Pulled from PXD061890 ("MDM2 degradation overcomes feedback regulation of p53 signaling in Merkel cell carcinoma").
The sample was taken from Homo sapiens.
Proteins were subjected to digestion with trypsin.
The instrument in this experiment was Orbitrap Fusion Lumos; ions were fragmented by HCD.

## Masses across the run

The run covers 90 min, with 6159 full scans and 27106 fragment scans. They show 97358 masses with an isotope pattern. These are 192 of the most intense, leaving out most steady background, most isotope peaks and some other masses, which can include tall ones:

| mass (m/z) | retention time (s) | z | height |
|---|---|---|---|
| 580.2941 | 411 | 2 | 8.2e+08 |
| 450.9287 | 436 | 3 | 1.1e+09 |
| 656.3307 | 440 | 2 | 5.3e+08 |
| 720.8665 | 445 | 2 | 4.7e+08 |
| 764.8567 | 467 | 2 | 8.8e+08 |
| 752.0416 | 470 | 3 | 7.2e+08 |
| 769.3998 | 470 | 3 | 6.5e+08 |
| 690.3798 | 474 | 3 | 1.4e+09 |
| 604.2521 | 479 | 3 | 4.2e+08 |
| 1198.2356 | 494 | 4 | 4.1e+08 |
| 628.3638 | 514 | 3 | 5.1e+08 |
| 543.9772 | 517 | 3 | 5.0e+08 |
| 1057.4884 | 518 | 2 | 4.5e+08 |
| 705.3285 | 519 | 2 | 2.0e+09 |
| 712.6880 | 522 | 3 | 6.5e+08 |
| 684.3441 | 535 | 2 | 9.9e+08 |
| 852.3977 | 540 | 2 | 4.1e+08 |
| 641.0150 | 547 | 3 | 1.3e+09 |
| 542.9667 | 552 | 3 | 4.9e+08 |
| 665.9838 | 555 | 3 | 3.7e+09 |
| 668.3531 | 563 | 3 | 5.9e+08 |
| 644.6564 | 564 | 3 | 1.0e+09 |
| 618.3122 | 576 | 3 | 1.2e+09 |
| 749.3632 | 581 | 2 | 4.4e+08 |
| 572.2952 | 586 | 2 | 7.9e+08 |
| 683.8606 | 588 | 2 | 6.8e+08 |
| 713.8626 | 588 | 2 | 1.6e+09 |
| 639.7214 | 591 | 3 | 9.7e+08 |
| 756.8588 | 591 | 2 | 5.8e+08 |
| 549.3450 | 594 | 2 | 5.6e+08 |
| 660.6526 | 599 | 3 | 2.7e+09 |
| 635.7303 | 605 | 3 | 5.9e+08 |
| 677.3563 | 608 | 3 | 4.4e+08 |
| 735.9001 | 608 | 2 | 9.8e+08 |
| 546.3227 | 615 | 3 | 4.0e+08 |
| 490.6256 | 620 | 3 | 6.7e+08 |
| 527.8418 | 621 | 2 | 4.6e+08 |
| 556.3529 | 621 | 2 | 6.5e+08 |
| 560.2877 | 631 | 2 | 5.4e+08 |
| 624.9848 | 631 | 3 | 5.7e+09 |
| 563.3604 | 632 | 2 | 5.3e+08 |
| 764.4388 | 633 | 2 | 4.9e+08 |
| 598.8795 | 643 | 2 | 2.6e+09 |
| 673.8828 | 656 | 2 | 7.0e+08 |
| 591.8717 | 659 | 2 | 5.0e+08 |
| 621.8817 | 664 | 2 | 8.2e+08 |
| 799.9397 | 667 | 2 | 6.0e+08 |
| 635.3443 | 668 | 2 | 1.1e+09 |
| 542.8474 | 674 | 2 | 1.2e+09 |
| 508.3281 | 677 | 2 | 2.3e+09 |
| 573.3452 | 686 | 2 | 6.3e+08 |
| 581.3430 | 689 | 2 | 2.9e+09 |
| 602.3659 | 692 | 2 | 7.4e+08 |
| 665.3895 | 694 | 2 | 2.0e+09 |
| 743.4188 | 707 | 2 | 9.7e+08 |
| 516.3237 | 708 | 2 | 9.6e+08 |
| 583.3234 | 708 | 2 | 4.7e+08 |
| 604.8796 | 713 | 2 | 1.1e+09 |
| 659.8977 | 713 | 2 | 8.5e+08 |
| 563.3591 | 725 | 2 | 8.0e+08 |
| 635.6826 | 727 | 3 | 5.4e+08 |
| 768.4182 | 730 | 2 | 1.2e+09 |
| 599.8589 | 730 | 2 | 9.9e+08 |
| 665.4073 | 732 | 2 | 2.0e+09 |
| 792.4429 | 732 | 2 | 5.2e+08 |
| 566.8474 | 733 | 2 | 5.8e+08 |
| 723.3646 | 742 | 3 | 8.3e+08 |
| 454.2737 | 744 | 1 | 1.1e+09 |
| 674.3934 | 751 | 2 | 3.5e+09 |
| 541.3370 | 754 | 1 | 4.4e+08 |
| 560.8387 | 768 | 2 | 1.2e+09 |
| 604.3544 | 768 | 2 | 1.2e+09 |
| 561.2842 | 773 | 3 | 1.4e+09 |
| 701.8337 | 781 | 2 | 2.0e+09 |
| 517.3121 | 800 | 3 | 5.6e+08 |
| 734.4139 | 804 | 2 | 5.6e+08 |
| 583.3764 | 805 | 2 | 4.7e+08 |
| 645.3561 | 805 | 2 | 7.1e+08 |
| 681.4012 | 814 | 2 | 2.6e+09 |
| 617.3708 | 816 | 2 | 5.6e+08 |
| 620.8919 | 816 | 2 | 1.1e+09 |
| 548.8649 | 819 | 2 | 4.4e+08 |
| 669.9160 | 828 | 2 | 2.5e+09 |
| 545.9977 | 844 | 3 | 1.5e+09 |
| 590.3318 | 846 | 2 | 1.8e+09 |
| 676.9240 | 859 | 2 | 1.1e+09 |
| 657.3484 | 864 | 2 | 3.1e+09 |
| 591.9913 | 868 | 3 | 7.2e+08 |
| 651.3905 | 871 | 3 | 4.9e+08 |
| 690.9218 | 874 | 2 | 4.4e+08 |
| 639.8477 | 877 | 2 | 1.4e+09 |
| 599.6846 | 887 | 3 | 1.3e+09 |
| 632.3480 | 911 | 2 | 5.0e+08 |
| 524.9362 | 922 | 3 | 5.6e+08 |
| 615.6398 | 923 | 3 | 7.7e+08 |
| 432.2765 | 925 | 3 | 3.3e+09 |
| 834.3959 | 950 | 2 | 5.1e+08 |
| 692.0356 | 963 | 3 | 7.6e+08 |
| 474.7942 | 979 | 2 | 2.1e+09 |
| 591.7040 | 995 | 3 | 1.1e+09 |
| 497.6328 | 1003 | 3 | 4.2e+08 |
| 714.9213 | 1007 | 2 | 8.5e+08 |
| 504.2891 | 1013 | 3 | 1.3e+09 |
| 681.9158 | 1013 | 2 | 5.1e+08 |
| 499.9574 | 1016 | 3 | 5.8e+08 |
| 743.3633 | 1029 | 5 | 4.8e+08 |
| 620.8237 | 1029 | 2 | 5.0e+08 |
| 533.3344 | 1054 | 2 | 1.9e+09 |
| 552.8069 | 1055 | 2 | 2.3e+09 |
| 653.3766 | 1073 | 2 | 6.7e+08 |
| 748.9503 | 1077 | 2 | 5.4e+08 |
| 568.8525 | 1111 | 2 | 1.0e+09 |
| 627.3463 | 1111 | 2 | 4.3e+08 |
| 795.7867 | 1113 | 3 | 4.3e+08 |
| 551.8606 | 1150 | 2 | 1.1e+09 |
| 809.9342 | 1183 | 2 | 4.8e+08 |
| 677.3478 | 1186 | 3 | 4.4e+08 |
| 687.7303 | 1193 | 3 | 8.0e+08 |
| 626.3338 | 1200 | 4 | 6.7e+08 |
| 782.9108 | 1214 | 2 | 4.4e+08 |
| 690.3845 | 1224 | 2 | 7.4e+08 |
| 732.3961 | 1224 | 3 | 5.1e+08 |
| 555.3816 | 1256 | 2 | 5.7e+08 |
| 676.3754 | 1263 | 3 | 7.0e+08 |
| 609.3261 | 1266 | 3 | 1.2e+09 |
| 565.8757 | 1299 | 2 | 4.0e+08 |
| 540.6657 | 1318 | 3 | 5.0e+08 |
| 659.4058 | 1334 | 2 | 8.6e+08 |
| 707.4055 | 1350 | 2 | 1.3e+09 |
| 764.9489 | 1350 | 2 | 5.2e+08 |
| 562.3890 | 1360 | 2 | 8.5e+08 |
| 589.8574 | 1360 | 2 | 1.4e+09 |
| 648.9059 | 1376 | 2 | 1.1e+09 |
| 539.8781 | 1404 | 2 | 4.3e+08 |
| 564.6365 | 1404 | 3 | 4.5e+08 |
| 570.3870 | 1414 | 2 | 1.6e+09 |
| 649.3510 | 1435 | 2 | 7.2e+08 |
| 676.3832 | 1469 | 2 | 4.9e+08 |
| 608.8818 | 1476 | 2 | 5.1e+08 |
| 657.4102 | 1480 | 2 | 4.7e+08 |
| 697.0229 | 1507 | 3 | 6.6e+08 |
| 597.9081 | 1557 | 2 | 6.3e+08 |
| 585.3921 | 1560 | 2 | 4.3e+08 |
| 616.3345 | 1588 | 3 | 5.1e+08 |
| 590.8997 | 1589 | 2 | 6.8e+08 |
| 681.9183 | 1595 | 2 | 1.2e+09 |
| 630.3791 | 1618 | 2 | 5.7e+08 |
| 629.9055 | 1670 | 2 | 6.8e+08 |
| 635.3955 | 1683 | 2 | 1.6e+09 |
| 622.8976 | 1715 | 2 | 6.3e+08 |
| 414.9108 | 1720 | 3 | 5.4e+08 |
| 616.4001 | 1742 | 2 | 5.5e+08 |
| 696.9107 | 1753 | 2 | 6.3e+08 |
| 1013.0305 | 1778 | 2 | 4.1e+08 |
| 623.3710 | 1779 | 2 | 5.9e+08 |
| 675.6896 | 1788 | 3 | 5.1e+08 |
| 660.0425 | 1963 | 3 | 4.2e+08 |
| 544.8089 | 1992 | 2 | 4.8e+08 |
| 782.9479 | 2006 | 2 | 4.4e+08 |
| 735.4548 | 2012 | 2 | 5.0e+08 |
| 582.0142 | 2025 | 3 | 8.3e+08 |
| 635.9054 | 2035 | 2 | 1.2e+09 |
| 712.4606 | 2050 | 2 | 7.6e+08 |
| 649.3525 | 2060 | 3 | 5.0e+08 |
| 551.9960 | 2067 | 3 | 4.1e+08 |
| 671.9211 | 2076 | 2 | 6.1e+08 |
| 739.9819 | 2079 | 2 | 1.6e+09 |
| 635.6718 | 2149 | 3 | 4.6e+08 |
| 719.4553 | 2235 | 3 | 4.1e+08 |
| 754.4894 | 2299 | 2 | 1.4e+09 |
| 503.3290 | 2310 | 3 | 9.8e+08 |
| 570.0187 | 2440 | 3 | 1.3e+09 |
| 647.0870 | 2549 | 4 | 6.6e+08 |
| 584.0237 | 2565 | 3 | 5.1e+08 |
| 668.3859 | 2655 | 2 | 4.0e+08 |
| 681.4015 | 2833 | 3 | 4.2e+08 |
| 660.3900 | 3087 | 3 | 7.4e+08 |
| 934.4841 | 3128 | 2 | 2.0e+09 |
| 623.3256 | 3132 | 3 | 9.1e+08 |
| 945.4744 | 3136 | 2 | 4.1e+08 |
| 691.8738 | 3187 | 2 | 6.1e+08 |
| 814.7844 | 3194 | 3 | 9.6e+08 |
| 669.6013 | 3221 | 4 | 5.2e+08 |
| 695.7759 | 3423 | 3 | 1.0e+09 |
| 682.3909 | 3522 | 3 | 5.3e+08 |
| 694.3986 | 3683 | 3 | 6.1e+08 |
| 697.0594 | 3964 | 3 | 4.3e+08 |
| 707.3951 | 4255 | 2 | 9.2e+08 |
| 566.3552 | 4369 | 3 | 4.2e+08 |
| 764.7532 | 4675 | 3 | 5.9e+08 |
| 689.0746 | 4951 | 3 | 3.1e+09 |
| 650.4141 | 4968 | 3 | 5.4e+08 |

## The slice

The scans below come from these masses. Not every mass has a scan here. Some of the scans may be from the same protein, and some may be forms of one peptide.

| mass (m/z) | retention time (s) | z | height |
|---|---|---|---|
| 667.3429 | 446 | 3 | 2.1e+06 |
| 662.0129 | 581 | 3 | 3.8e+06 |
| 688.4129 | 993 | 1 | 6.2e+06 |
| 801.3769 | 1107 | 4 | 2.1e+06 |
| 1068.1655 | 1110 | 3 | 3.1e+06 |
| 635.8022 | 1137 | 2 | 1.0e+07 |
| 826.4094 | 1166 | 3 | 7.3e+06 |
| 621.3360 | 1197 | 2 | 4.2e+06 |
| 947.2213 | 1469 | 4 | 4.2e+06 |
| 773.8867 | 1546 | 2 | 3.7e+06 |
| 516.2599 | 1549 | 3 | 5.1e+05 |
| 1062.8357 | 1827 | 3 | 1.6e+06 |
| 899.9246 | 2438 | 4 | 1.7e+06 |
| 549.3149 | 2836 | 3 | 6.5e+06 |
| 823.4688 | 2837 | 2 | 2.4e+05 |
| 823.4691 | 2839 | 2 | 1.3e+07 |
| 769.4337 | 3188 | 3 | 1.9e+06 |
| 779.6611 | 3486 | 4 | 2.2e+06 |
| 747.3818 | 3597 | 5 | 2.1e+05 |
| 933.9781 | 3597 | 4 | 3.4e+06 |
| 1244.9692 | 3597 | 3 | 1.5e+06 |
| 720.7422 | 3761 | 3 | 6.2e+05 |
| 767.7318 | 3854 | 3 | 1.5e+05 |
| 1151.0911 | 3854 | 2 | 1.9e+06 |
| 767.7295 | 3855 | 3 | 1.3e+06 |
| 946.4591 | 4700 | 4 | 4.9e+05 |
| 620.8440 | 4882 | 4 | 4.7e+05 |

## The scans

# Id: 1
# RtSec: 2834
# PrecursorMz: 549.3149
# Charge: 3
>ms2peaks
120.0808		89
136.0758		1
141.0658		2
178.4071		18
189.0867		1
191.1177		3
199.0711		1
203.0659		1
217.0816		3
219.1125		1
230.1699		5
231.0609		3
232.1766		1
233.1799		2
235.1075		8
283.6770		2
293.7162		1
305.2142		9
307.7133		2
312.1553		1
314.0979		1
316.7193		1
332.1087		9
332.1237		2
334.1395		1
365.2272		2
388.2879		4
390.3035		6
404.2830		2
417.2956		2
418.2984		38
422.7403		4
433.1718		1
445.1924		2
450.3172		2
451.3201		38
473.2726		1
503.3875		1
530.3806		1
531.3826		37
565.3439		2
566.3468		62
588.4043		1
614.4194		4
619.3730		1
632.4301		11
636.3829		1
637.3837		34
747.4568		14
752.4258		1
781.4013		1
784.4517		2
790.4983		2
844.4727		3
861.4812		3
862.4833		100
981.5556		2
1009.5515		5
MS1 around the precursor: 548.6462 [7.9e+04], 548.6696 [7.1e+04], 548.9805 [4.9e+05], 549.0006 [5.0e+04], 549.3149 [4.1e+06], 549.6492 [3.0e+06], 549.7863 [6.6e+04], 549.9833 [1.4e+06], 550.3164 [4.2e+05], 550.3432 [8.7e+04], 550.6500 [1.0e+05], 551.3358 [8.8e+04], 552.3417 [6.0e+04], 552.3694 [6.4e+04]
Peak identities: 120.0808: F immonium | 189.0867: internal TD-CO | 191.1177: internal FA-CO | 199.0711: internal TD-H2O | 203.0659: internal DD-CO | 217.0816: internal TD | 219.1125: internal FA | 231.0609: internal DD | 283.6770: y2++ | 305.2142: tag ion | 314.0979: internal TDD-H2O | 332.1087: internal TDD | 334.1395: internal DFA | 390.3035: a1 | 418.2984: b1 | 445.1924: internal LTDD | 451.3201: y1 | 503.3875: a2 | 531.3826: b2 | 566.3468: y2 | 614.4194: b3-H2O | 619.3730: y3-H2O | 632.4301: b3 | 637.3837: y3 | 747.4568: b4 | 784.4517: y4 | 844.4727: b5-H2O | 862.4833: b5 | 981.5556: a6 | 1009.5515: b6
Potential peptides:
1) [+304.2071]-ILTDDFADK[+304.2071] [very strong]
From: Histone-lysine N-methyltransferase SETDB1 (SETDB1, Q15047)

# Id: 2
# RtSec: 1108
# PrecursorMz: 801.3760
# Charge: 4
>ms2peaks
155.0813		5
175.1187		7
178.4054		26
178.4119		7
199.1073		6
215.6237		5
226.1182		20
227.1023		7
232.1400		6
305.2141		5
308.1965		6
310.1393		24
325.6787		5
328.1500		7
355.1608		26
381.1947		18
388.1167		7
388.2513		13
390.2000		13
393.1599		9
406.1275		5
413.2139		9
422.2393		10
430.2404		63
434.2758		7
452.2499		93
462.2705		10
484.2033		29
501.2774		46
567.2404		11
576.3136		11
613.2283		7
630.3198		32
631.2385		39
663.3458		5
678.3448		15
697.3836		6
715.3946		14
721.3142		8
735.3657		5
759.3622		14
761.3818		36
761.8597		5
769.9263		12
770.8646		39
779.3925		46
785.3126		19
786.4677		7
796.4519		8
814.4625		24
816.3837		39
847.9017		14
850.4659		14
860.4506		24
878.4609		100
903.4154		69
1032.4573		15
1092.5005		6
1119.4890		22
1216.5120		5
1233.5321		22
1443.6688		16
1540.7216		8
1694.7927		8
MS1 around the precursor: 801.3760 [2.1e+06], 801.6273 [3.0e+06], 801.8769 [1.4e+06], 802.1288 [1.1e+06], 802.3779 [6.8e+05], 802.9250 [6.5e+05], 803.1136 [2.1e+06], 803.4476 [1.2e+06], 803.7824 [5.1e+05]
Peak identities: 155.0813: internal PG | 175.1187: y1 | 199.1073: internal PT | 215.6237: y4++ | 226.1182: internal PQ | 227.1023: internal PE | 232.1400: y2 | 305.2141: tag ion | 308.1965: internal PPL | 310.1393: internal PET-H2O | 328.1500: internal PET | 355.1608: internal PQE | 388.1167: internal EEM[+15.9949]-H2O | 406.1275: internal EEM[+15.9949] | 413.2139: y4-NH3 | 422.2393: internal PPLN | 430.2404: y4 | 452.2499: b1 | 462.2705: internal PGPPL | 484.2033: internal PQEE | 501.2774: y5 | 576.3136: internal PGPPLN | 630.3198: y6 | 631.2385: internal PQEEM[+15.9949] | 678.3448: b3 | 715.3946: b4-CH4SO | 759.3622: y7 | 761.3818: b4-H2O | 761.8597: y15-H2O++ | 770.8646: y15++ | 779.3925: b4 | 814.4625: b5-CH4SO | 816.3837: y8 | 847.9017: y17++ | 850.4659: a5 | 860.4506: b5-H2O | 878.4609: b5 | 903.4154: y9 | 1032.4573: y10 | 1119.4890: y11 | 1216.5120: y12-NH3 | 1233.5321: y12 | 1443.6688: y14 | 1540.7216: y15 | 1694.7927: y17
Potential peptides:
1) [+304.2071]-M[+15.9949]PETVPQEEM[+15.9949]PGPPLNSESGEEAPTGR [very strong]
From: DNA-directed RNA polymerase I subunit RPA34 (POLR1G, O15446)

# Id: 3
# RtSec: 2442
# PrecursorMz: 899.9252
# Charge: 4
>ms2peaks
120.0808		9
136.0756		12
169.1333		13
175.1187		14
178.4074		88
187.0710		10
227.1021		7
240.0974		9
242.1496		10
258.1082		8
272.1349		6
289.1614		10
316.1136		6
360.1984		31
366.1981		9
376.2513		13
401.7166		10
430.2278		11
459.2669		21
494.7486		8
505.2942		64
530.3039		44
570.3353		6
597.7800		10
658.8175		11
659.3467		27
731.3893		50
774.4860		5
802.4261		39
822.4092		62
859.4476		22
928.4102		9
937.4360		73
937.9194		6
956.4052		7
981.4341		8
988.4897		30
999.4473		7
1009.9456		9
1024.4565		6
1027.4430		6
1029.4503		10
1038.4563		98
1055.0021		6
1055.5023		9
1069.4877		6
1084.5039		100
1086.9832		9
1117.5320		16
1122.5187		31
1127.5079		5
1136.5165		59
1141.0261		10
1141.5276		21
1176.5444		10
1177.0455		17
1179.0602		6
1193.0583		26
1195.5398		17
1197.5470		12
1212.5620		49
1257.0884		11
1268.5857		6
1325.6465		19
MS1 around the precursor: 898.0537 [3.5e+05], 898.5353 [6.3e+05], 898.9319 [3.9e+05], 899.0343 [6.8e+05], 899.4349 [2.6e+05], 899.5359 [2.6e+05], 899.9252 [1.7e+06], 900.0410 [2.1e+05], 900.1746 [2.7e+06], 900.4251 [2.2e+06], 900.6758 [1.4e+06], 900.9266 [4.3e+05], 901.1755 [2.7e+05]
Peak identities: 120.0808: F immonium | 136.0756: Y immonium | 175.1187: y1 | 187.0710: internal GE | 227.1021: internal EP | 240.0974: internal EQ-H2O | 242.1496: internal LQ | 258.1082: internal EQ | 272.1349: y2-NH3 | 289.1614: y2 | 316.1136: internal GEE | 360.1984: y3 | 376.2513: b1 | 459.2669: y4 | 505.2942: b2 | 530.3039: y5 | 597.7800: y10-H2O++ | 659.3467: y6 | 731.3893: b4 | 802.4261: b5 | 822.4092: y7 | 859.4476: b6 | 937.4360: y8 | 937.9194: b15++ | 981.4341: b16++ | 988.4897: b7 | 1009.9456: b17++ | 1029.4503: b18-H2O++ | 1038.4563: b18++ | 1055.0021: y19++ | 1055.5023: y19++ 13C | 1084.5039: y9 | 1086.9832: b19++ | 1117.5320: b8 | 1127.5079: b20-H2O++ | 1136.5165: b20++ | 1141.0261: y21++ | 1141.5276: y21++ 13C | 1176.5444: y22++ | 1177.0455: y22++ 13C | 1193.0583: b21++ | 1195.5398: y10-NH3 | 1212.5620: y10 | 1257.0884: b22++ | 1325.6465: y11
Potential peptides:
1) [+304.2071]-AEPEAGEEQAGDDRDSGGPVLQFDYEAVANR [very strong]
From: Ribosomal RNA processing protein 1 homolog A (RRP1, P56182)

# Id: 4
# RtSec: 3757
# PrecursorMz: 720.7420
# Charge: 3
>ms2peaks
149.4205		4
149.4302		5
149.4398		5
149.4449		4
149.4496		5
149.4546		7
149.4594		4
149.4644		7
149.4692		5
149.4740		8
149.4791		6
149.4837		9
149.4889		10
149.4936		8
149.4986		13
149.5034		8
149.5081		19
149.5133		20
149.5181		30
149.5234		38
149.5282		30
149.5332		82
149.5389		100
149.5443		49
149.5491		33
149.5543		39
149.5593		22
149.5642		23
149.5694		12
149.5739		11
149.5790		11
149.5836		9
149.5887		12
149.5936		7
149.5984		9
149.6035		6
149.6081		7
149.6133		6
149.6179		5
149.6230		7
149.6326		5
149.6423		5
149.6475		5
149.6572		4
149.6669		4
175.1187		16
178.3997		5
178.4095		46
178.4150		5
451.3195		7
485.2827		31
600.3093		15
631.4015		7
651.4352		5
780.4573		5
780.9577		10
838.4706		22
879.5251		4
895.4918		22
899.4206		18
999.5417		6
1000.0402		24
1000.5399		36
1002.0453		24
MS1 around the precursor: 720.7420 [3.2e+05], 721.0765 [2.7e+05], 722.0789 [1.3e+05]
Peak identities: 175.1187: y1 | 485.2827: y4 | 600.3093: y5 | 631.4015: b8++ | 780.4573: b4 | 780.9577: b11++ | 838.4706: b12++ | 879.5251: b5 | 895.4918: b13++ | 899.4206: y8
Potential peptides:
1) [+304.2071]-QIFSVILRPSDDNPVR [strong]
From: DNA-directed RNA polymerase III subunit RPC1 (POLR3A, O14802)

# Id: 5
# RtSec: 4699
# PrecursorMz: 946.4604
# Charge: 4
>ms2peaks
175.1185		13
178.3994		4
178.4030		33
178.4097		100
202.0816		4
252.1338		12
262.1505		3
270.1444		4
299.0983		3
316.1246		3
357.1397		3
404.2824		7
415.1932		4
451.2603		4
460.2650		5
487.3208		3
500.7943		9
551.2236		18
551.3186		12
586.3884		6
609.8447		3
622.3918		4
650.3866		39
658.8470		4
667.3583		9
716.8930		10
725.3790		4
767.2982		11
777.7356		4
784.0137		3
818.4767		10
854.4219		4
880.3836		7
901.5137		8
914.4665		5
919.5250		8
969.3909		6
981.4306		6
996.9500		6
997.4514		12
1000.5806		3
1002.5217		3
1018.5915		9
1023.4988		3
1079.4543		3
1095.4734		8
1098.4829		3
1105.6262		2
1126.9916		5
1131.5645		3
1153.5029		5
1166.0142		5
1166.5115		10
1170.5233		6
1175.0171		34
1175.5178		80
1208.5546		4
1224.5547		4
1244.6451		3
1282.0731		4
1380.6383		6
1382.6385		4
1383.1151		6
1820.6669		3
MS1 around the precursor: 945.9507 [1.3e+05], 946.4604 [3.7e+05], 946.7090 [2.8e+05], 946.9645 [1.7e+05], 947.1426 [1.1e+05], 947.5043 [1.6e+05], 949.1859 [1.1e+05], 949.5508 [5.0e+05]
Peak identities: 175.1185: y1 | 262.1505: y2 | 725.3790: b3 | 854.4219: b4 | 1002.5217: y9 | 1131.5645: y10 | 1153.5029: b7-NH3 | 1170.5233: b7 | 1244.6451: y11
Potential peptides:
1) [+304.2071]-EYQENSDIVSDSPVWQ[+0.9840]DQILENEEAIALSR [very weak]
2) [+304.2071]-EYQENSDIVSDSPVWQDQ[+0.9840]ILENEEAIALSR [very weak]
3) [+304.2071]-EYQEN[+0.9840]SDIVSDSPVWQDQILENEEAIALSR [very weak]
From: Rab proteins geranylgeranyltransferase component A 1 (CHM, P24386)

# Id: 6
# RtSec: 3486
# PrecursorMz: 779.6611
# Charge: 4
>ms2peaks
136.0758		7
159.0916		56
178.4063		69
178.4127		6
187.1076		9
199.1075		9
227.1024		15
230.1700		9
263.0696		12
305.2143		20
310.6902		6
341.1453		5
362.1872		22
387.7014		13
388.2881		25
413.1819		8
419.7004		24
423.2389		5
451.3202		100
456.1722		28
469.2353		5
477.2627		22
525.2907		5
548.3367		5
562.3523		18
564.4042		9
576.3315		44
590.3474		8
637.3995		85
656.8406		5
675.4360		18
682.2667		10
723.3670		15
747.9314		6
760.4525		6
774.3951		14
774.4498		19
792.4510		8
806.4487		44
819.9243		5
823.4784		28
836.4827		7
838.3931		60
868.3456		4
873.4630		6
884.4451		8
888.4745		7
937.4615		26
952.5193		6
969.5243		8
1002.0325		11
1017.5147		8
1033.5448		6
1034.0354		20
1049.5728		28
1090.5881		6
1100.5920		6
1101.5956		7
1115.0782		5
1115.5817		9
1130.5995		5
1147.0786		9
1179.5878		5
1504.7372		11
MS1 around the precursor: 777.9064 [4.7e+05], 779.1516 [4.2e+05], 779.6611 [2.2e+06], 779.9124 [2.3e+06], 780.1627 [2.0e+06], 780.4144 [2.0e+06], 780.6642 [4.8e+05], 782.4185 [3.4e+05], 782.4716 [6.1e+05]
Peak identities: 159.0916: W immonium | 199.1075: internal PE-CO | 227.1024: internal PE | 263.0696: internal M[+15.9949]D | 305.2143: tag ion | 310.6902: y2-NH3++ | 341.1453: internal PEN | 413.1819: internal PEW | 451.3202: y1 | 456.1722: internal PEND | 477.2627: b2 | 525.2907: y5++ | 548.3367: a3 | 562.3523: internal EK[+304.2071] | 576.3315: b3 | 637.3995: y2 | 675.4360: internal IEK[+304.2071] | 682.2667: internal PENDPE | 723.3670: b4 | 774.3951: b5-CH4SO | 806.4487: b9++ | 823.4784: y3 | 838.3931: b5 | 873.4630: b6-CH4SO | 937.4615: b6 | 952.5193: y4 | 1033.5448: y11++ | 1034.0354: b13++ | 1049.5728: y5 | 1147.0786: b15++ | 1179.5878: b8 | 1504.7372: y9
Potential peptides:
1) [+304.2071]-GDVM[+15.9949]DVIEK[+304.2071]PENDPEWWK[+304.2071] [very strong]
From: SH2/SH3 adapter protein NCK1 (NCK1, P16333)

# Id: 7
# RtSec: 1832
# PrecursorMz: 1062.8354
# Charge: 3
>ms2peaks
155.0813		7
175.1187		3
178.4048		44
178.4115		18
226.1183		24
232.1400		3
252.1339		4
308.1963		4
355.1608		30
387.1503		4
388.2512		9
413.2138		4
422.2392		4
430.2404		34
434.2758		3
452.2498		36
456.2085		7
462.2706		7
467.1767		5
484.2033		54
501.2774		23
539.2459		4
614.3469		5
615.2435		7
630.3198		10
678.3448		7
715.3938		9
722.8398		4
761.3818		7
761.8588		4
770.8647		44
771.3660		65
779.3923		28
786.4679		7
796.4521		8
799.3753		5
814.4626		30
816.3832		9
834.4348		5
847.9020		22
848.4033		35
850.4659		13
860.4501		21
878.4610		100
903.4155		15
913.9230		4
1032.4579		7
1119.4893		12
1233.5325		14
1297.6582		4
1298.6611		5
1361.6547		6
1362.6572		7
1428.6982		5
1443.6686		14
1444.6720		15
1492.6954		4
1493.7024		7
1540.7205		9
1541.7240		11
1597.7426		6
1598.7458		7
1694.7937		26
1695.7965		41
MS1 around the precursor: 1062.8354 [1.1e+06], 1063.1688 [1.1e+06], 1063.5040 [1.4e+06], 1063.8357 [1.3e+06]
Against scan 2, the neutral mass is about 15.99 Da lighter. Shared peaks include scan 2's y10, y11, y12, y14, y15, y15++, y17 and y17++.
Peak identities: 155.0813: internal PG | 175.1187: y1 | 226.1183: internal PQ | 232.1400: y2 | 252.1339: internal PGP | 308.1963: internal PPL | 355.1608: internal PQE | 387.1503: internal QEE | 413.2138: y4-NH3 | 422.2392: internal PPLN | 430.2404: y4 | 452.2498: b1 | 462.2706: internal PGPPL | 484.2033: internal PQEE | 501.2774: y5 | 614.3469: b3-CH4SO | 615.2435: internal PQEEM | 630.3198: y6 | 678.3448: b3 | 715.3938: b4-CH4SO | 761.3818: b4-H2O | 761.8588: y15-H2O++ | 770.8647: y15++ | 771.3660: y15++ 13C | 779.3923: b4 | 799.3753: y16++ | 814.4626: b5-CH4SO | 816.3832: y8 | 847.9020: y17++ | 848.4033: y17++ 13C | 850.4659: a5 | 860.4501: b5-H2O | 878.4610: b5 | 903.4155: y9 | 1032.4579: y10 | 1119.4893: y11 | 1233.5325: y12 | 1297.6582: b9-CH4SO | 1298.6611: b9-CH4SO 13C | 1361.6547: b9 | 1362.6572: b9 13C | 1428.6982: b10-CH4SO | 1443.6686: y14 | 1444.6720: y14 13C | 1492.6954: b10 | 1493.7024: b10 13C | 1540.7205: y15 | 1541.7240: y15 13C | 1597.7426: y16 | 1598.7458: y16 13C | 1694.7937: y17 | 1695.7965: y17 13C
Potential peptides:
1) [+304.2071]-M[+15.9949]PETVPQEEMPGPPLNSESGEEAPTGR [very strong]
From: DNA-directed RNA polymerase I subunit RPA34 (POLR1G, O15446)

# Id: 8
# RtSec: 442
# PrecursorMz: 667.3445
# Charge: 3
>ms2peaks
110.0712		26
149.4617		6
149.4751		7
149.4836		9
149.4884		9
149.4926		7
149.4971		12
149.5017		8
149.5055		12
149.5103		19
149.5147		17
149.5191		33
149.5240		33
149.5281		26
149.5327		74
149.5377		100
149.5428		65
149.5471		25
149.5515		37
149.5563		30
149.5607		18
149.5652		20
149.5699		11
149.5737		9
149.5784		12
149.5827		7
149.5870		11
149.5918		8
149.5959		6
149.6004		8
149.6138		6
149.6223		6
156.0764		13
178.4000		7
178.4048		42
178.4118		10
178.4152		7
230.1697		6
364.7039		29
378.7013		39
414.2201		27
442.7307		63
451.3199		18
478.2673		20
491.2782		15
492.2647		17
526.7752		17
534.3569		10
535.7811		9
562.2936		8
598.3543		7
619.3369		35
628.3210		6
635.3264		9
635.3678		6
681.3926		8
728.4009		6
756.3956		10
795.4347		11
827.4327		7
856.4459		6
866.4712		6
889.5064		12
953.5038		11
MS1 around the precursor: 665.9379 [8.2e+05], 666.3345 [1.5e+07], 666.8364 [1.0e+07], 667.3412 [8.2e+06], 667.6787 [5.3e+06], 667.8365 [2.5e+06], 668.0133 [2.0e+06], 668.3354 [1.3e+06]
Peak identities: 110.0712: H immonium | 378.7013: b5++ | 414.2201: b6++ | 442.7307: b7++ | 451.3199: y1 | 491.2782: b2 | 492.2647: b8++ | 526.7752: b9-H2O++ | 534.3569: y2-CH4SO | 535.7811: b9++ | 562.2936: b10-H2O++ | 598.3543: y2 | 619.3369: b4 | 628.3210: b11++ | 681.3926: y3-CH4SO | 728.4009: a5 | 756.3956: b5 | 795.4347: y4-CH4SO | 827.4327: b6 | 866.4712: y5-CH4SO | 953.5038: y6-CH4SO
Potential peptides:
1) [+304.2071]-ADAGHAGVSANM[+15.9949]M[+15.9949]K[+304.2071] [very strong]
From: Spindlin-1 (SPIN1, Q9Y657)

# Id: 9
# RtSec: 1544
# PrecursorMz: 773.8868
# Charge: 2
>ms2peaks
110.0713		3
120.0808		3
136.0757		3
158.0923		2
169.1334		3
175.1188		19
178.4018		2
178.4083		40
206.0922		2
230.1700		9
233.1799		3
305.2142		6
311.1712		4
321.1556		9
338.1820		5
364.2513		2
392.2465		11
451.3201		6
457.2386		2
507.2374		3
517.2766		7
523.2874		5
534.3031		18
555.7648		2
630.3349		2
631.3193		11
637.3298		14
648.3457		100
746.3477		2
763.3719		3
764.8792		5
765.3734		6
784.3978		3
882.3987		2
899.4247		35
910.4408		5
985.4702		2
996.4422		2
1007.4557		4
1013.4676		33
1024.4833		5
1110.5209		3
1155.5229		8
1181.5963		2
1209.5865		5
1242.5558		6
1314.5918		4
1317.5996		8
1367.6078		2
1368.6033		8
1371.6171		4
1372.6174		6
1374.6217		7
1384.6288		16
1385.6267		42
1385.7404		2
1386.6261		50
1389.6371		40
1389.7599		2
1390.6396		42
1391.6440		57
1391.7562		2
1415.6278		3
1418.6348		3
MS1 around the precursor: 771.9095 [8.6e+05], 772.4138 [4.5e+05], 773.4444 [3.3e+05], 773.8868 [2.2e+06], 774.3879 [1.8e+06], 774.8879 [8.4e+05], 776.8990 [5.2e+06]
Peak identities: 120.0808: F immonium | 136.0757: Y immonium | 158.0923: y1-NH3 | 175.1188: y1 | 305.2142: tag ion | 311.1712: internal NPV | 321.1556: y2-NH3 | 338.1820: y2 | 364.2513: a1 | 392.2465: b1 | 517.2766: y4-NH3 | 523.2874: b2 | 534.3031: y4 | 631.3193: y5-NH3 | 637.3298: b3 | 648.3457: y5 | 746.3477: y6-NH3 | 763.3719: y6 | 764.8792: prec-H2O++ | 765.3734: prec-NH3++ | 784.3978: b4 | 882.3987: b5-NH3 | 899.4247: b5 | 910.4408: y7 | 985.4702: a6 | 996.4422: b6-NH3 | 1007.4557: y8-NH3 | 1013.4676: b6 | 1024.4833: y8 | 1110.5209: b7 | 1155.5229: y9 | 1181.5963: a8 | 1209.5865: b8
Potential peptides:
1) [+304.2071]-SMNFDNPVYR [very strong]
From: Low-density lipoprotein receptor-related protein 8 (LRP8, Q14114)

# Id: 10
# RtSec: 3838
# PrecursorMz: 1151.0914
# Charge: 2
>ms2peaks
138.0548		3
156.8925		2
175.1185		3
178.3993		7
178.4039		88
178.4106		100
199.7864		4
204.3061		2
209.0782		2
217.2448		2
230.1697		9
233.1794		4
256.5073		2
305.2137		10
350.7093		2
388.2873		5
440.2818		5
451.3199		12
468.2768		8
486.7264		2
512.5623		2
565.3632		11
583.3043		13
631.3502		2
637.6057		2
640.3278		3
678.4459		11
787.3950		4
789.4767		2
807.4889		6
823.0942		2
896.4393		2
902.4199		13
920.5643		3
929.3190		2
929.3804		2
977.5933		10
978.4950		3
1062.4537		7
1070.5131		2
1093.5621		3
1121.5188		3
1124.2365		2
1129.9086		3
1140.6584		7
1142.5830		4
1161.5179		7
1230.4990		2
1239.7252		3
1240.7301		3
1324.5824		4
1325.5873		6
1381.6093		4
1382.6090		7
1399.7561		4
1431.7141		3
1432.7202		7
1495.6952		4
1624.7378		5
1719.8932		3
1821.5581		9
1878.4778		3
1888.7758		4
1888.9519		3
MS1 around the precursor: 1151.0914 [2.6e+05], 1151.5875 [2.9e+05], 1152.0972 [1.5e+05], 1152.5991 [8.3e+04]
Peak identities: 305.2137: tag ion | 440.2818: a1 | 451.3199: y1 | 468.2768: b1 | 565.3632: y2 | 583.3043: b2 | 640.3278: b3 | 678.4459: y3 | 787.3950: b4 | 789.4767: y4-H2O | 807.4889: y4 | 902.4199: b5 | 920.5643: y5 | 977.5933: y6 | 1062.4537: b6 | 1140.6584: y7 | 1142.5830: prec-NH3++ | 1161.5179: b7 | 1239.7252: y8 | 1240.7301: y8 13C | 1324.5824: b8 | 1325.5873: b8 13C | 1381.6093: b9 | 1399.7561: y9
Potential peptides:
1) [+304.2071]-YDGFDC[+57.0215]VYGLELNK[+304.2071] [very strong]
From: Spindlin-1 (SPIN1, Q9Y657)

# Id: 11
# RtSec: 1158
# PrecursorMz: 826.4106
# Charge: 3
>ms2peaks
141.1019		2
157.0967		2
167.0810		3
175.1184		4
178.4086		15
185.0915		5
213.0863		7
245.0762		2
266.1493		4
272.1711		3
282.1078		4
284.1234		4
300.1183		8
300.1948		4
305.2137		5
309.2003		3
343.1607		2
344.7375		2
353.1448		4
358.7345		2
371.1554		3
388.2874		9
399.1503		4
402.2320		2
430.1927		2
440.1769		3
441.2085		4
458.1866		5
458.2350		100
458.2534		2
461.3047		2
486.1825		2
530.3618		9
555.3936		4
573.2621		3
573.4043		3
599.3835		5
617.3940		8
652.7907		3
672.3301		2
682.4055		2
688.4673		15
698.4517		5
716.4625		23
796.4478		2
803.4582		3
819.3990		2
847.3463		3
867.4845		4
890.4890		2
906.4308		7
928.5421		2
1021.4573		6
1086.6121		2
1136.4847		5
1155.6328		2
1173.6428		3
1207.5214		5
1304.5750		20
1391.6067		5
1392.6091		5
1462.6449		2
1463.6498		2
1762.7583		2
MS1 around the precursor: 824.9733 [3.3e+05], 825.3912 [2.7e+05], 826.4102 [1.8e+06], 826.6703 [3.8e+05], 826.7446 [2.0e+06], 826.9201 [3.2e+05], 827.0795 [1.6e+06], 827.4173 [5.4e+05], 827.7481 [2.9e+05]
Peak identities: 157.0967: internal PS-CO | 167.0810: internal PS-H2O | 175.1184: y1 | 185.0915: internal PS | 213.0863: internal PD | 282.1078: internal PDS-H2O | 284.1234: internal PAD | 300.1183: internal PDS | 300.1948: b3-H2O++ | 305.2137: tag ion | 309.2003: b3++ | 343.1607: internal SASP | 358.7345: b4++ | 371.1554: internal PDSA | 399.1503: internal PADD | 441.2085: y4-NH3 | 458.1866: internal PDSAS | 458.2350: y4 | 486.1825: internal PADDS | 530.3618: b2 | 573.2621: y5 | 599.3835: b3-H2O | 617.3940: b3 | 652.7907: y12++ | 672.3301: y6 | 688.4673: a4 | 698.4517: b4-H2O | 716.4625: b4 | 819.3990: y7 | 906.4308: y8 | 928.5421: b6 | 1021.4573: y9 | 1086.6121: b8 | 1136.4847: y10 | 1155.6328: b9-H2O | 1173.6428: b9 | 1207.5214: y11 | 1304.5750: y12 | 1391.6067: y13 | 1392.6091: y13 13C | 1462.6449: y14 | 1463.6498: y14 13C
Potential peptides:
1) K[+304.2071]PSVPDSASPADDSFVDPGER [strong]
From: SH2/SH3 adapter protein NCK1 (NCK1, P16333)

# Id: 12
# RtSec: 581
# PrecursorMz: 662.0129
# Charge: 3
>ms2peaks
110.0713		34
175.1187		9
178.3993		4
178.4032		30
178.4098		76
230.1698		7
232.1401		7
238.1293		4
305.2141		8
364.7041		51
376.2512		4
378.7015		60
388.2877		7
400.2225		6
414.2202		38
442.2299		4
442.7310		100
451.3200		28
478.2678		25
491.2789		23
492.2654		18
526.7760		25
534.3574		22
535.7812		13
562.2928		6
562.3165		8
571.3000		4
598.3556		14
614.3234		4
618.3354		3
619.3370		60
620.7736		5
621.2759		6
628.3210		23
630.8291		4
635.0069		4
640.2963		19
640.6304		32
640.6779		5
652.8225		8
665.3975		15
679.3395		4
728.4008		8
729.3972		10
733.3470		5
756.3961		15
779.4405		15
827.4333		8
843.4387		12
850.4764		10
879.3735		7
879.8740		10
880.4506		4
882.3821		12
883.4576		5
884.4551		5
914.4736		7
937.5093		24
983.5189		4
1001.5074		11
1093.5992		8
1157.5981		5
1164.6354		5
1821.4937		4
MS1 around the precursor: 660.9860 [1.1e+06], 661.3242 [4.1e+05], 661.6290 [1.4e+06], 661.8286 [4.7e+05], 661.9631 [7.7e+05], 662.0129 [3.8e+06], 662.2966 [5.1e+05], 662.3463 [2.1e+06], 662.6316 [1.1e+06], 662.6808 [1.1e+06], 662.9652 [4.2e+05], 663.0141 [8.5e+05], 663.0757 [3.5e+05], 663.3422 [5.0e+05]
Against scan 8, this peptide measures about 15.99 Da lighter. The peaks in common include scan 8's b6, b6++, b7++, b8++, b9++, b11++, y1 and y2.
Peak identities: 110.0713: H immonium | 305.2141: tag ion | 376.2512: b1 | 378.7015: b5++ | 414.2202: b6++ | 442.7310: b7++ | 451.3200: y1 | 491.2789: b2 | 492.2654: b8++ | 526.7760: b9-H2O++ | 534.3574: y2-CH4SO | 535.7812: b9++ | 562.2928: b10-H2O++ | 562.3165: b3 | 571.3000: b10++ | 598.3556: y2 | 619.3370: b4 | 628.3210: b11++ | 640.6779: prec-CH4SO+++ | 665.3975: y3-CH4SO | 728.4008: a5 | 729.3972: y3 | 756.3961: b5 | 779.4405: y4-CH4SO | 827.4333: b6 | 843.4387: y4 | 850.4764: y5-CH4SO | 884.4551: b7 | 914.4736: y5 | 937.5093: y6-CH4SO | 983.5189: b8 | 1001.5074: y6 | 1093.5992: y8-CH4SO | 1157.5981: y8 | 1164.6354: y9-CH4SO
Potential peptides:
1) [+304.2071]-ADAGHAGVSANMM[+15.9949]K[+304.2071] [very strong]
From: Spindlin-1 (SPIN1, Q9Y657)

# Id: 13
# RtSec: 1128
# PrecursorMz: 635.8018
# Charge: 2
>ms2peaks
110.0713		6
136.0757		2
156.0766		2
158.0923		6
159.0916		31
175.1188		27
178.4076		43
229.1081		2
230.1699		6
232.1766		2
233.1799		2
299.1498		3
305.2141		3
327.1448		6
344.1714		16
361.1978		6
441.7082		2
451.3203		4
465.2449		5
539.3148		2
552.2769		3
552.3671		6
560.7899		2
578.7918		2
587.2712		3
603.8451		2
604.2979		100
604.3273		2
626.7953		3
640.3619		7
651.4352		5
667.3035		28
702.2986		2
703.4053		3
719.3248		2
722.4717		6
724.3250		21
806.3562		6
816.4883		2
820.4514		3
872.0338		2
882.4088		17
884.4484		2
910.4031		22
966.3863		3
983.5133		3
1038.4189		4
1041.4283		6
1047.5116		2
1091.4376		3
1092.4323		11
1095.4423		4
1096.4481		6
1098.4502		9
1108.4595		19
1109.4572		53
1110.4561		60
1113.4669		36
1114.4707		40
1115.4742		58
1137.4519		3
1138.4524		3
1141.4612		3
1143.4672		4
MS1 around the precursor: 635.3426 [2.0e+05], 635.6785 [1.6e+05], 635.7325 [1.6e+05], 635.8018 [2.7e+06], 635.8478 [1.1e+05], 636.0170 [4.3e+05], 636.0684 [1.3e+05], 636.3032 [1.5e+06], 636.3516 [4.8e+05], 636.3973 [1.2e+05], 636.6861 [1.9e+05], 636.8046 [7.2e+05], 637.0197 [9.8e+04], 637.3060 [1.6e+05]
Peak identities: 158.0923: y1-NH3 | 159.0916: W immonium | 175.1188: y1 | 305.2141: tag ion | 344.1714: y2-NH3 | 361.1978: y2 | 465.2449: b1 | 552.2769: b2 | 587.2712: y4-NH3 | 604.2979: y4 | 626.7953: prec-H2O++ | 667.3035: b3 | 702.2986: y5-NH3 | 719.3248: y5 | 724.3250: b4 | 806.3562: y6 | 882.4088: a5 | 910.4031: b5
Potential peptides:
1) [+304.2071]-C[+57.0215]SDGWWR [very strong]
From: SH2/SH3 adapter protein NCK1 (NCK1, P16333) (or a close relative)

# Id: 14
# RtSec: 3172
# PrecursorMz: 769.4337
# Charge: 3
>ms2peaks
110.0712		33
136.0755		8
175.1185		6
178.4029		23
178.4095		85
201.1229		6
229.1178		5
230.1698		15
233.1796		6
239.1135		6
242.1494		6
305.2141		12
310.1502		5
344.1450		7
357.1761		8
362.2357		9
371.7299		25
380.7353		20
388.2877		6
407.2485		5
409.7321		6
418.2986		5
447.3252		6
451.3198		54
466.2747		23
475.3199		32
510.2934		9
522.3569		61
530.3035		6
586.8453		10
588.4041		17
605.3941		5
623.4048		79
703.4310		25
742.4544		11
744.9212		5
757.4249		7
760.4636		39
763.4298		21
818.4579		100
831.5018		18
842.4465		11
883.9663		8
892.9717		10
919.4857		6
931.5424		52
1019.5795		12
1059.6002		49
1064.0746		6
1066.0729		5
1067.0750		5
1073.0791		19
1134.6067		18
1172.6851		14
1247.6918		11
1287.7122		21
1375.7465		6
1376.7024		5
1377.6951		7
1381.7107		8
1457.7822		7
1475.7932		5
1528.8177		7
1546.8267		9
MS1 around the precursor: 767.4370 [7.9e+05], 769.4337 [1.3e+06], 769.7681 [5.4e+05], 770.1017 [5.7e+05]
Peak identities: 110.0712: H immonium | 201.1229: internal LD-CO | 229.1178: internal LD | 239.1135: internal HT | 242.1494: internal LQ | 305.2141: tag ion | 310.1502: internal TAH | 344.1450: internal LDD | 357.1761: internal DLQ | 362.2357: b1 | 371.7299: y4-H2O++ | 380.7353: y4++ | 407.2485: y5-H2O++ | 447.3252: a2 | 451.3198: y1 | 475.3199: b2 | 510.2934: y7++ | 522.3569: y2 | 588.4041: b3 | 605.3941: y3-H2O | 623.4048: y3 | 703.4310: b4 | 742.4544: y4-H2O | 744.9212: y11++ | 760.4636: y4 | 763.4298: prec-H2O+++ | 818.4579: b5 | 831.5018: y5 | 842.4465: b13++ | 883.9663: b14-H2O++ | 892.9717: b14++ | 919.4857: b15-H2O++ | 931.5424: b6 | 1019.5795: y7 | 1059.6002: b7 | 1134.6067: y8 | 1172.6851: b8 | 1247.6918: y9 | 1287.7122: b9 | 1375.7465: y10 | 1457.7822: b11-H2O | 1475.7932: b11 | 1528.8177: b12-H2O | 1546.8267: b12
Potential peptides:
1) [+304.2071]-GILDDLQLDSTAHTAK[+304.2071] [very strong]
From: Centrosome-associated protein 350 (CEP350, Q5VT06)

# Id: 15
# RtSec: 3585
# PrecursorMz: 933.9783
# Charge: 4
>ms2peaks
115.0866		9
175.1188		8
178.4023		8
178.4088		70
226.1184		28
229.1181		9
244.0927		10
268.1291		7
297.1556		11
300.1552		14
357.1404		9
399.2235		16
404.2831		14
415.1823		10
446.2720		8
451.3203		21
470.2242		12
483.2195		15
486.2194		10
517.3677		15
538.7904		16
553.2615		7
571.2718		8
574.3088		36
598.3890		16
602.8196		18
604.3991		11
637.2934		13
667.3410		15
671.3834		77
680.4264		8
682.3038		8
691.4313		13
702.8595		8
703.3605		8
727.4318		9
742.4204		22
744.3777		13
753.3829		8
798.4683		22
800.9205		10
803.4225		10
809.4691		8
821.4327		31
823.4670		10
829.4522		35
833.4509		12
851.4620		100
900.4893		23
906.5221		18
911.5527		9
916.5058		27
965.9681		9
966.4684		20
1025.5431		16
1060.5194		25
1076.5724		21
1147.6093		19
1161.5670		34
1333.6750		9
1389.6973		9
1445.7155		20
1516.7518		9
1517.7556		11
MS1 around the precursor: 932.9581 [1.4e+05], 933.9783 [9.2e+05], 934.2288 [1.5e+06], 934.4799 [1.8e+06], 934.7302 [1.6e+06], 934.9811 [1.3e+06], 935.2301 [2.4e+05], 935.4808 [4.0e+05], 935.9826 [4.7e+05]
Peak identities: 175.1188: y1 | 226.1184: internal PQ | 297.1556: internal PQA | 404.2831: b1 | 415.1823: internal PSTE | 446.2720: y4 | 483.2195: internal PQAGE | 486.2194: internal PSTEA | 517.3677: b2 | 604.3991: b3 | 671.3834: y6 | 691.4313: b4 | 742.4204: y7 | 823.4670: a5 | 829.4522: y8 | 833.4509: b5-H2O | 851.4620: b5 | 900.4893: y9 | 965.9681: y20++ | 966.4684: y20++ 13C | 1060.5194: y10 | 1076.5724: b7 | 1147.6093: b8 | 1161.5670: y11 | 1333.6750: b10 | 1445.7155: y15 | 1516.7518: y16 | 1517.7556: y16 13C
Potential peptides:
1) [+304.2071]-VLSSC[+57.0215]PQAGEATLLAPSTEAGGGLTC[+57.0215]ASAPQGTLR [very strong]
From: DNA-directed RNA polymerase I subunit RPA34 (POLR1G, O15446)

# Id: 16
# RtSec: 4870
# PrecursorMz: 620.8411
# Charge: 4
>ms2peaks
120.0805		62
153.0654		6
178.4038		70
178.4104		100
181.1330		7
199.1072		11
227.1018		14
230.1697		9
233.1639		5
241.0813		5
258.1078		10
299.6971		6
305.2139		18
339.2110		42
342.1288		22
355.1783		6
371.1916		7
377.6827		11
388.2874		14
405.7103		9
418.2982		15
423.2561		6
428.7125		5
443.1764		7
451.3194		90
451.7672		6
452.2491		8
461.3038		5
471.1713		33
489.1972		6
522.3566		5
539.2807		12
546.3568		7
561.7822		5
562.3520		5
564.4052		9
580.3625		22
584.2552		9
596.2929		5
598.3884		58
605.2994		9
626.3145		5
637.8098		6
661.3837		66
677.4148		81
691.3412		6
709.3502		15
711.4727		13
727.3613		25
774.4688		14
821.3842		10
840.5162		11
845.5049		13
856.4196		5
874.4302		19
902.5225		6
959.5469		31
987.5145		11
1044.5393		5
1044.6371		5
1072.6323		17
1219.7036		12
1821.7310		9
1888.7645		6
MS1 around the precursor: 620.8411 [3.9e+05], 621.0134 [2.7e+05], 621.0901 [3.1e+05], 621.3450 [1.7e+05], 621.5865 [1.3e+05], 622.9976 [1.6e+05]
Peak identities: 120.0805: F immonium | 199.1072: internal PE-CO | 227.1018: internal PE | 305.2139: tag ion | 339.2110: y3++ | 342.1288: internal PED | 418.2982: b1 | 451.3194: y1 | 471.1713: internal PEDE | 489.1972: internal FPED | 546.3568: b2 | 562.3520: y2-H2O | 580.3625: y2 | 584.2552: internal PEDEI | 661.3837: b3 | 677.4148: y3 | 774.4688: b4 | 845.5049: b5 | 902.5225: b6 | 959.5469: b7 | 1044.6371: a8 | 1072.6323: b8 | 1219.7036: b9
Potential peptides:
1) [+304.2071]-LQDLAGGIFPEDEIPEK[+304.2071] at M+1 [strong]
From: Ribosomal RNA processing protein 1 homolog A (RRP1, P56182)

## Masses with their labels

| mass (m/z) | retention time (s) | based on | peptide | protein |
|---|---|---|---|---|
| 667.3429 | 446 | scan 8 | [+304.2071]-ADAGHAGVSANM[+15.9949]M[+15.9949]K[+304.2071] | SPIN1 |
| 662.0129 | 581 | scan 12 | [+304.2071]-ADAGHAGVSANMM[+15.9949]K[+304.2071] | SPIN1 |
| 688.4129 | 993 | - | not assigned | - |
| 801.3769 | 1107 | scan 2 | [+304.2071]-M[+15.9949]PETVPQEEM[+15.9949]PGPPLNSESGEEAPTGR | POLR1G |
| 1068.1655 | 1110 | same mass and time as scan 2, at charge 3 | [+304.2071]-M[+15.9949]PETVPQEEM[+15.9949]PGPPLNSESGEEAPTGR | POLR1G |
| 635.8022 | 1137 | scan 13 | [+304.2071]-C[+57.0215]SDGWWR | NCK1 (or a close relative) |
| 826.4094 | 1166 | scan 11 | K[+304.2071]PSVPDSASPADDSFVDPGER | NCK1 |
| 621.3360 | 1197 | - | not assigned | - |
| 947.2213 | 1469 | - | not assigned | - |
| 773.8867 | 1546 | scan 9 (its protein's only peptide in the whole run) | [+304.2071]-SMNFDNPVYR | LRP8 (rests on one peptide) |
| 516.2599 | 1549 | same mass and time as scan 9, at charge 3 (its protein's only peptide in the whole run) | [+304.2071]-SMNFDNPVYR | LRP8 (rests on one peptide) |
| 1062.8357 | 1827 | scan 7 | [+304.2071]-M[+15.9949]PETVPQEEMPGPPLNSESGEEAPTGR | POLR1G |
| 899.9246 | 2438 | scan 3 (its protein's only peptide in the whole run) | [+304.2071]-AEPEAGEEQAGDDRDSGGPVLQFDYEAVANR | RRP1 (rests on one peptide) |
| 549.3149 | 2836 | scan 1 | [+304.2071]-ILTDDFADK[+304.2071] | SETDB1 |
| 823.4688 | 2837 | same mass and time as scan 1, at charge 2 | [+304.2071]-ILTDDFADK[+304.2071] | SETDB1 |
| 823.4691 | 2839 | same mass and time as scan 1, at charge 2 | [+304.2071]-ILTDDFADK[+304.2071] | SETDB1 |
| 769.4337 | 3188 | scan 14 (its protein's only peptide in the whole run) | [+304.2071]-GILDDLQLDSTAHTAK[+304.2071] | CEP350 (rests on one peptide) |
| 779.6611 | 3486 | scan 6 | [+304.2071]-GDVM[+15.9949]DVIEK[+304.2071]PENDPEWWK[+304.2071] | NCK1 |
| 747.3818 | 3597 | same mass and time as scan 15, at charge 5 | [+304.2071]-VLSSC[+57.0215]PQAGEATLLAPSTEAGGGLTC[+57.0215]ASAPQGTLR | POLR1G |
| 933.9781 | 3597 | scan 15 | [+304.2071]-VLSSC[+57.0215]PQAGEATLLAPSTEAGGGLTC[+57.0215]ASAPQGTLR | POLR1G |
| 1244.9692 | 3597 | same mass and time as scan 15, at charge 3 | [+304.2071]-VLSSC[+57.0215]PQAGEATLLAPSTEAGGGLTC[+57.0215]ASAPQGTLR | POLR1G |
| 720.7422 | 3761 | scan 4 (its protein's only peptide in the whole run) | [+304.2071]-QIFSVILRPSDDNPVR | POLR3A (rests on one peptide) |
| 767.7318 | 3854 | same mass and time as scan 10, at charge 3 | [+304.2071]-YDGFDC[+57.0215]VYGLELNK[+304.2071] | SPIN1 |
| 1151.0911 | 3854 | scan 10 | [+304.2071]-YDGFDC[+57.0215]VYGLELNK[+304.2071] | SPIN1 |
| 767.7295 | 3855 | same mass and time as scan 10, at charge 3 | [+304.2071]-YDGFDC[+57.0215]VYGLELNK[+304.2071] | SPIN1 |
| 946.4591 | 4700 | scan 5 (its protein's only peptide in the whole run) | [+304.2071]-EYQENSDIVSDSPVWQ[+0.9840]DQILENEEAIALSR (uncertain) | CHM (rests on one peptide) |
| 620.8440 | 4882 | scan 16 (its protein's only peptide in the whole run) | [+304.2071]-LQDLAGGIFPEDEIPEK[+304.2071] at M+1 | RRP1 (rests on one peptide) |

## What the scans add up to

- Scans 2, 7 and 15: 2 peptides of DNA-directed RNA polymerase I subunit RPA34 (POLR1G, O15446). These scans cover residues 82-116 and 472-498 of its 510 residues.
- Scans 3 and 16: 2 peptides of Ribosomal RNA processing protein 1 homolog A (RRP1, P56182). These scans cover residues 276-306 and 331-347 of its 461 residues.
- Scans 6, 11 and 13: 3 peptides of SH2/SH3 adapter protein NCK1 (NCK1, P16333). These scans cover residues 83-103, 139-145 and 214-231 of its 377 residues. 1 of the peptides could also come from a close relative.
- Scans 8, 10 and 12: 2 peptides of Spindlin-1 (SPIN1, Q9Y657). These scans cover residues 15-28 and 91-104 of its 262 residues.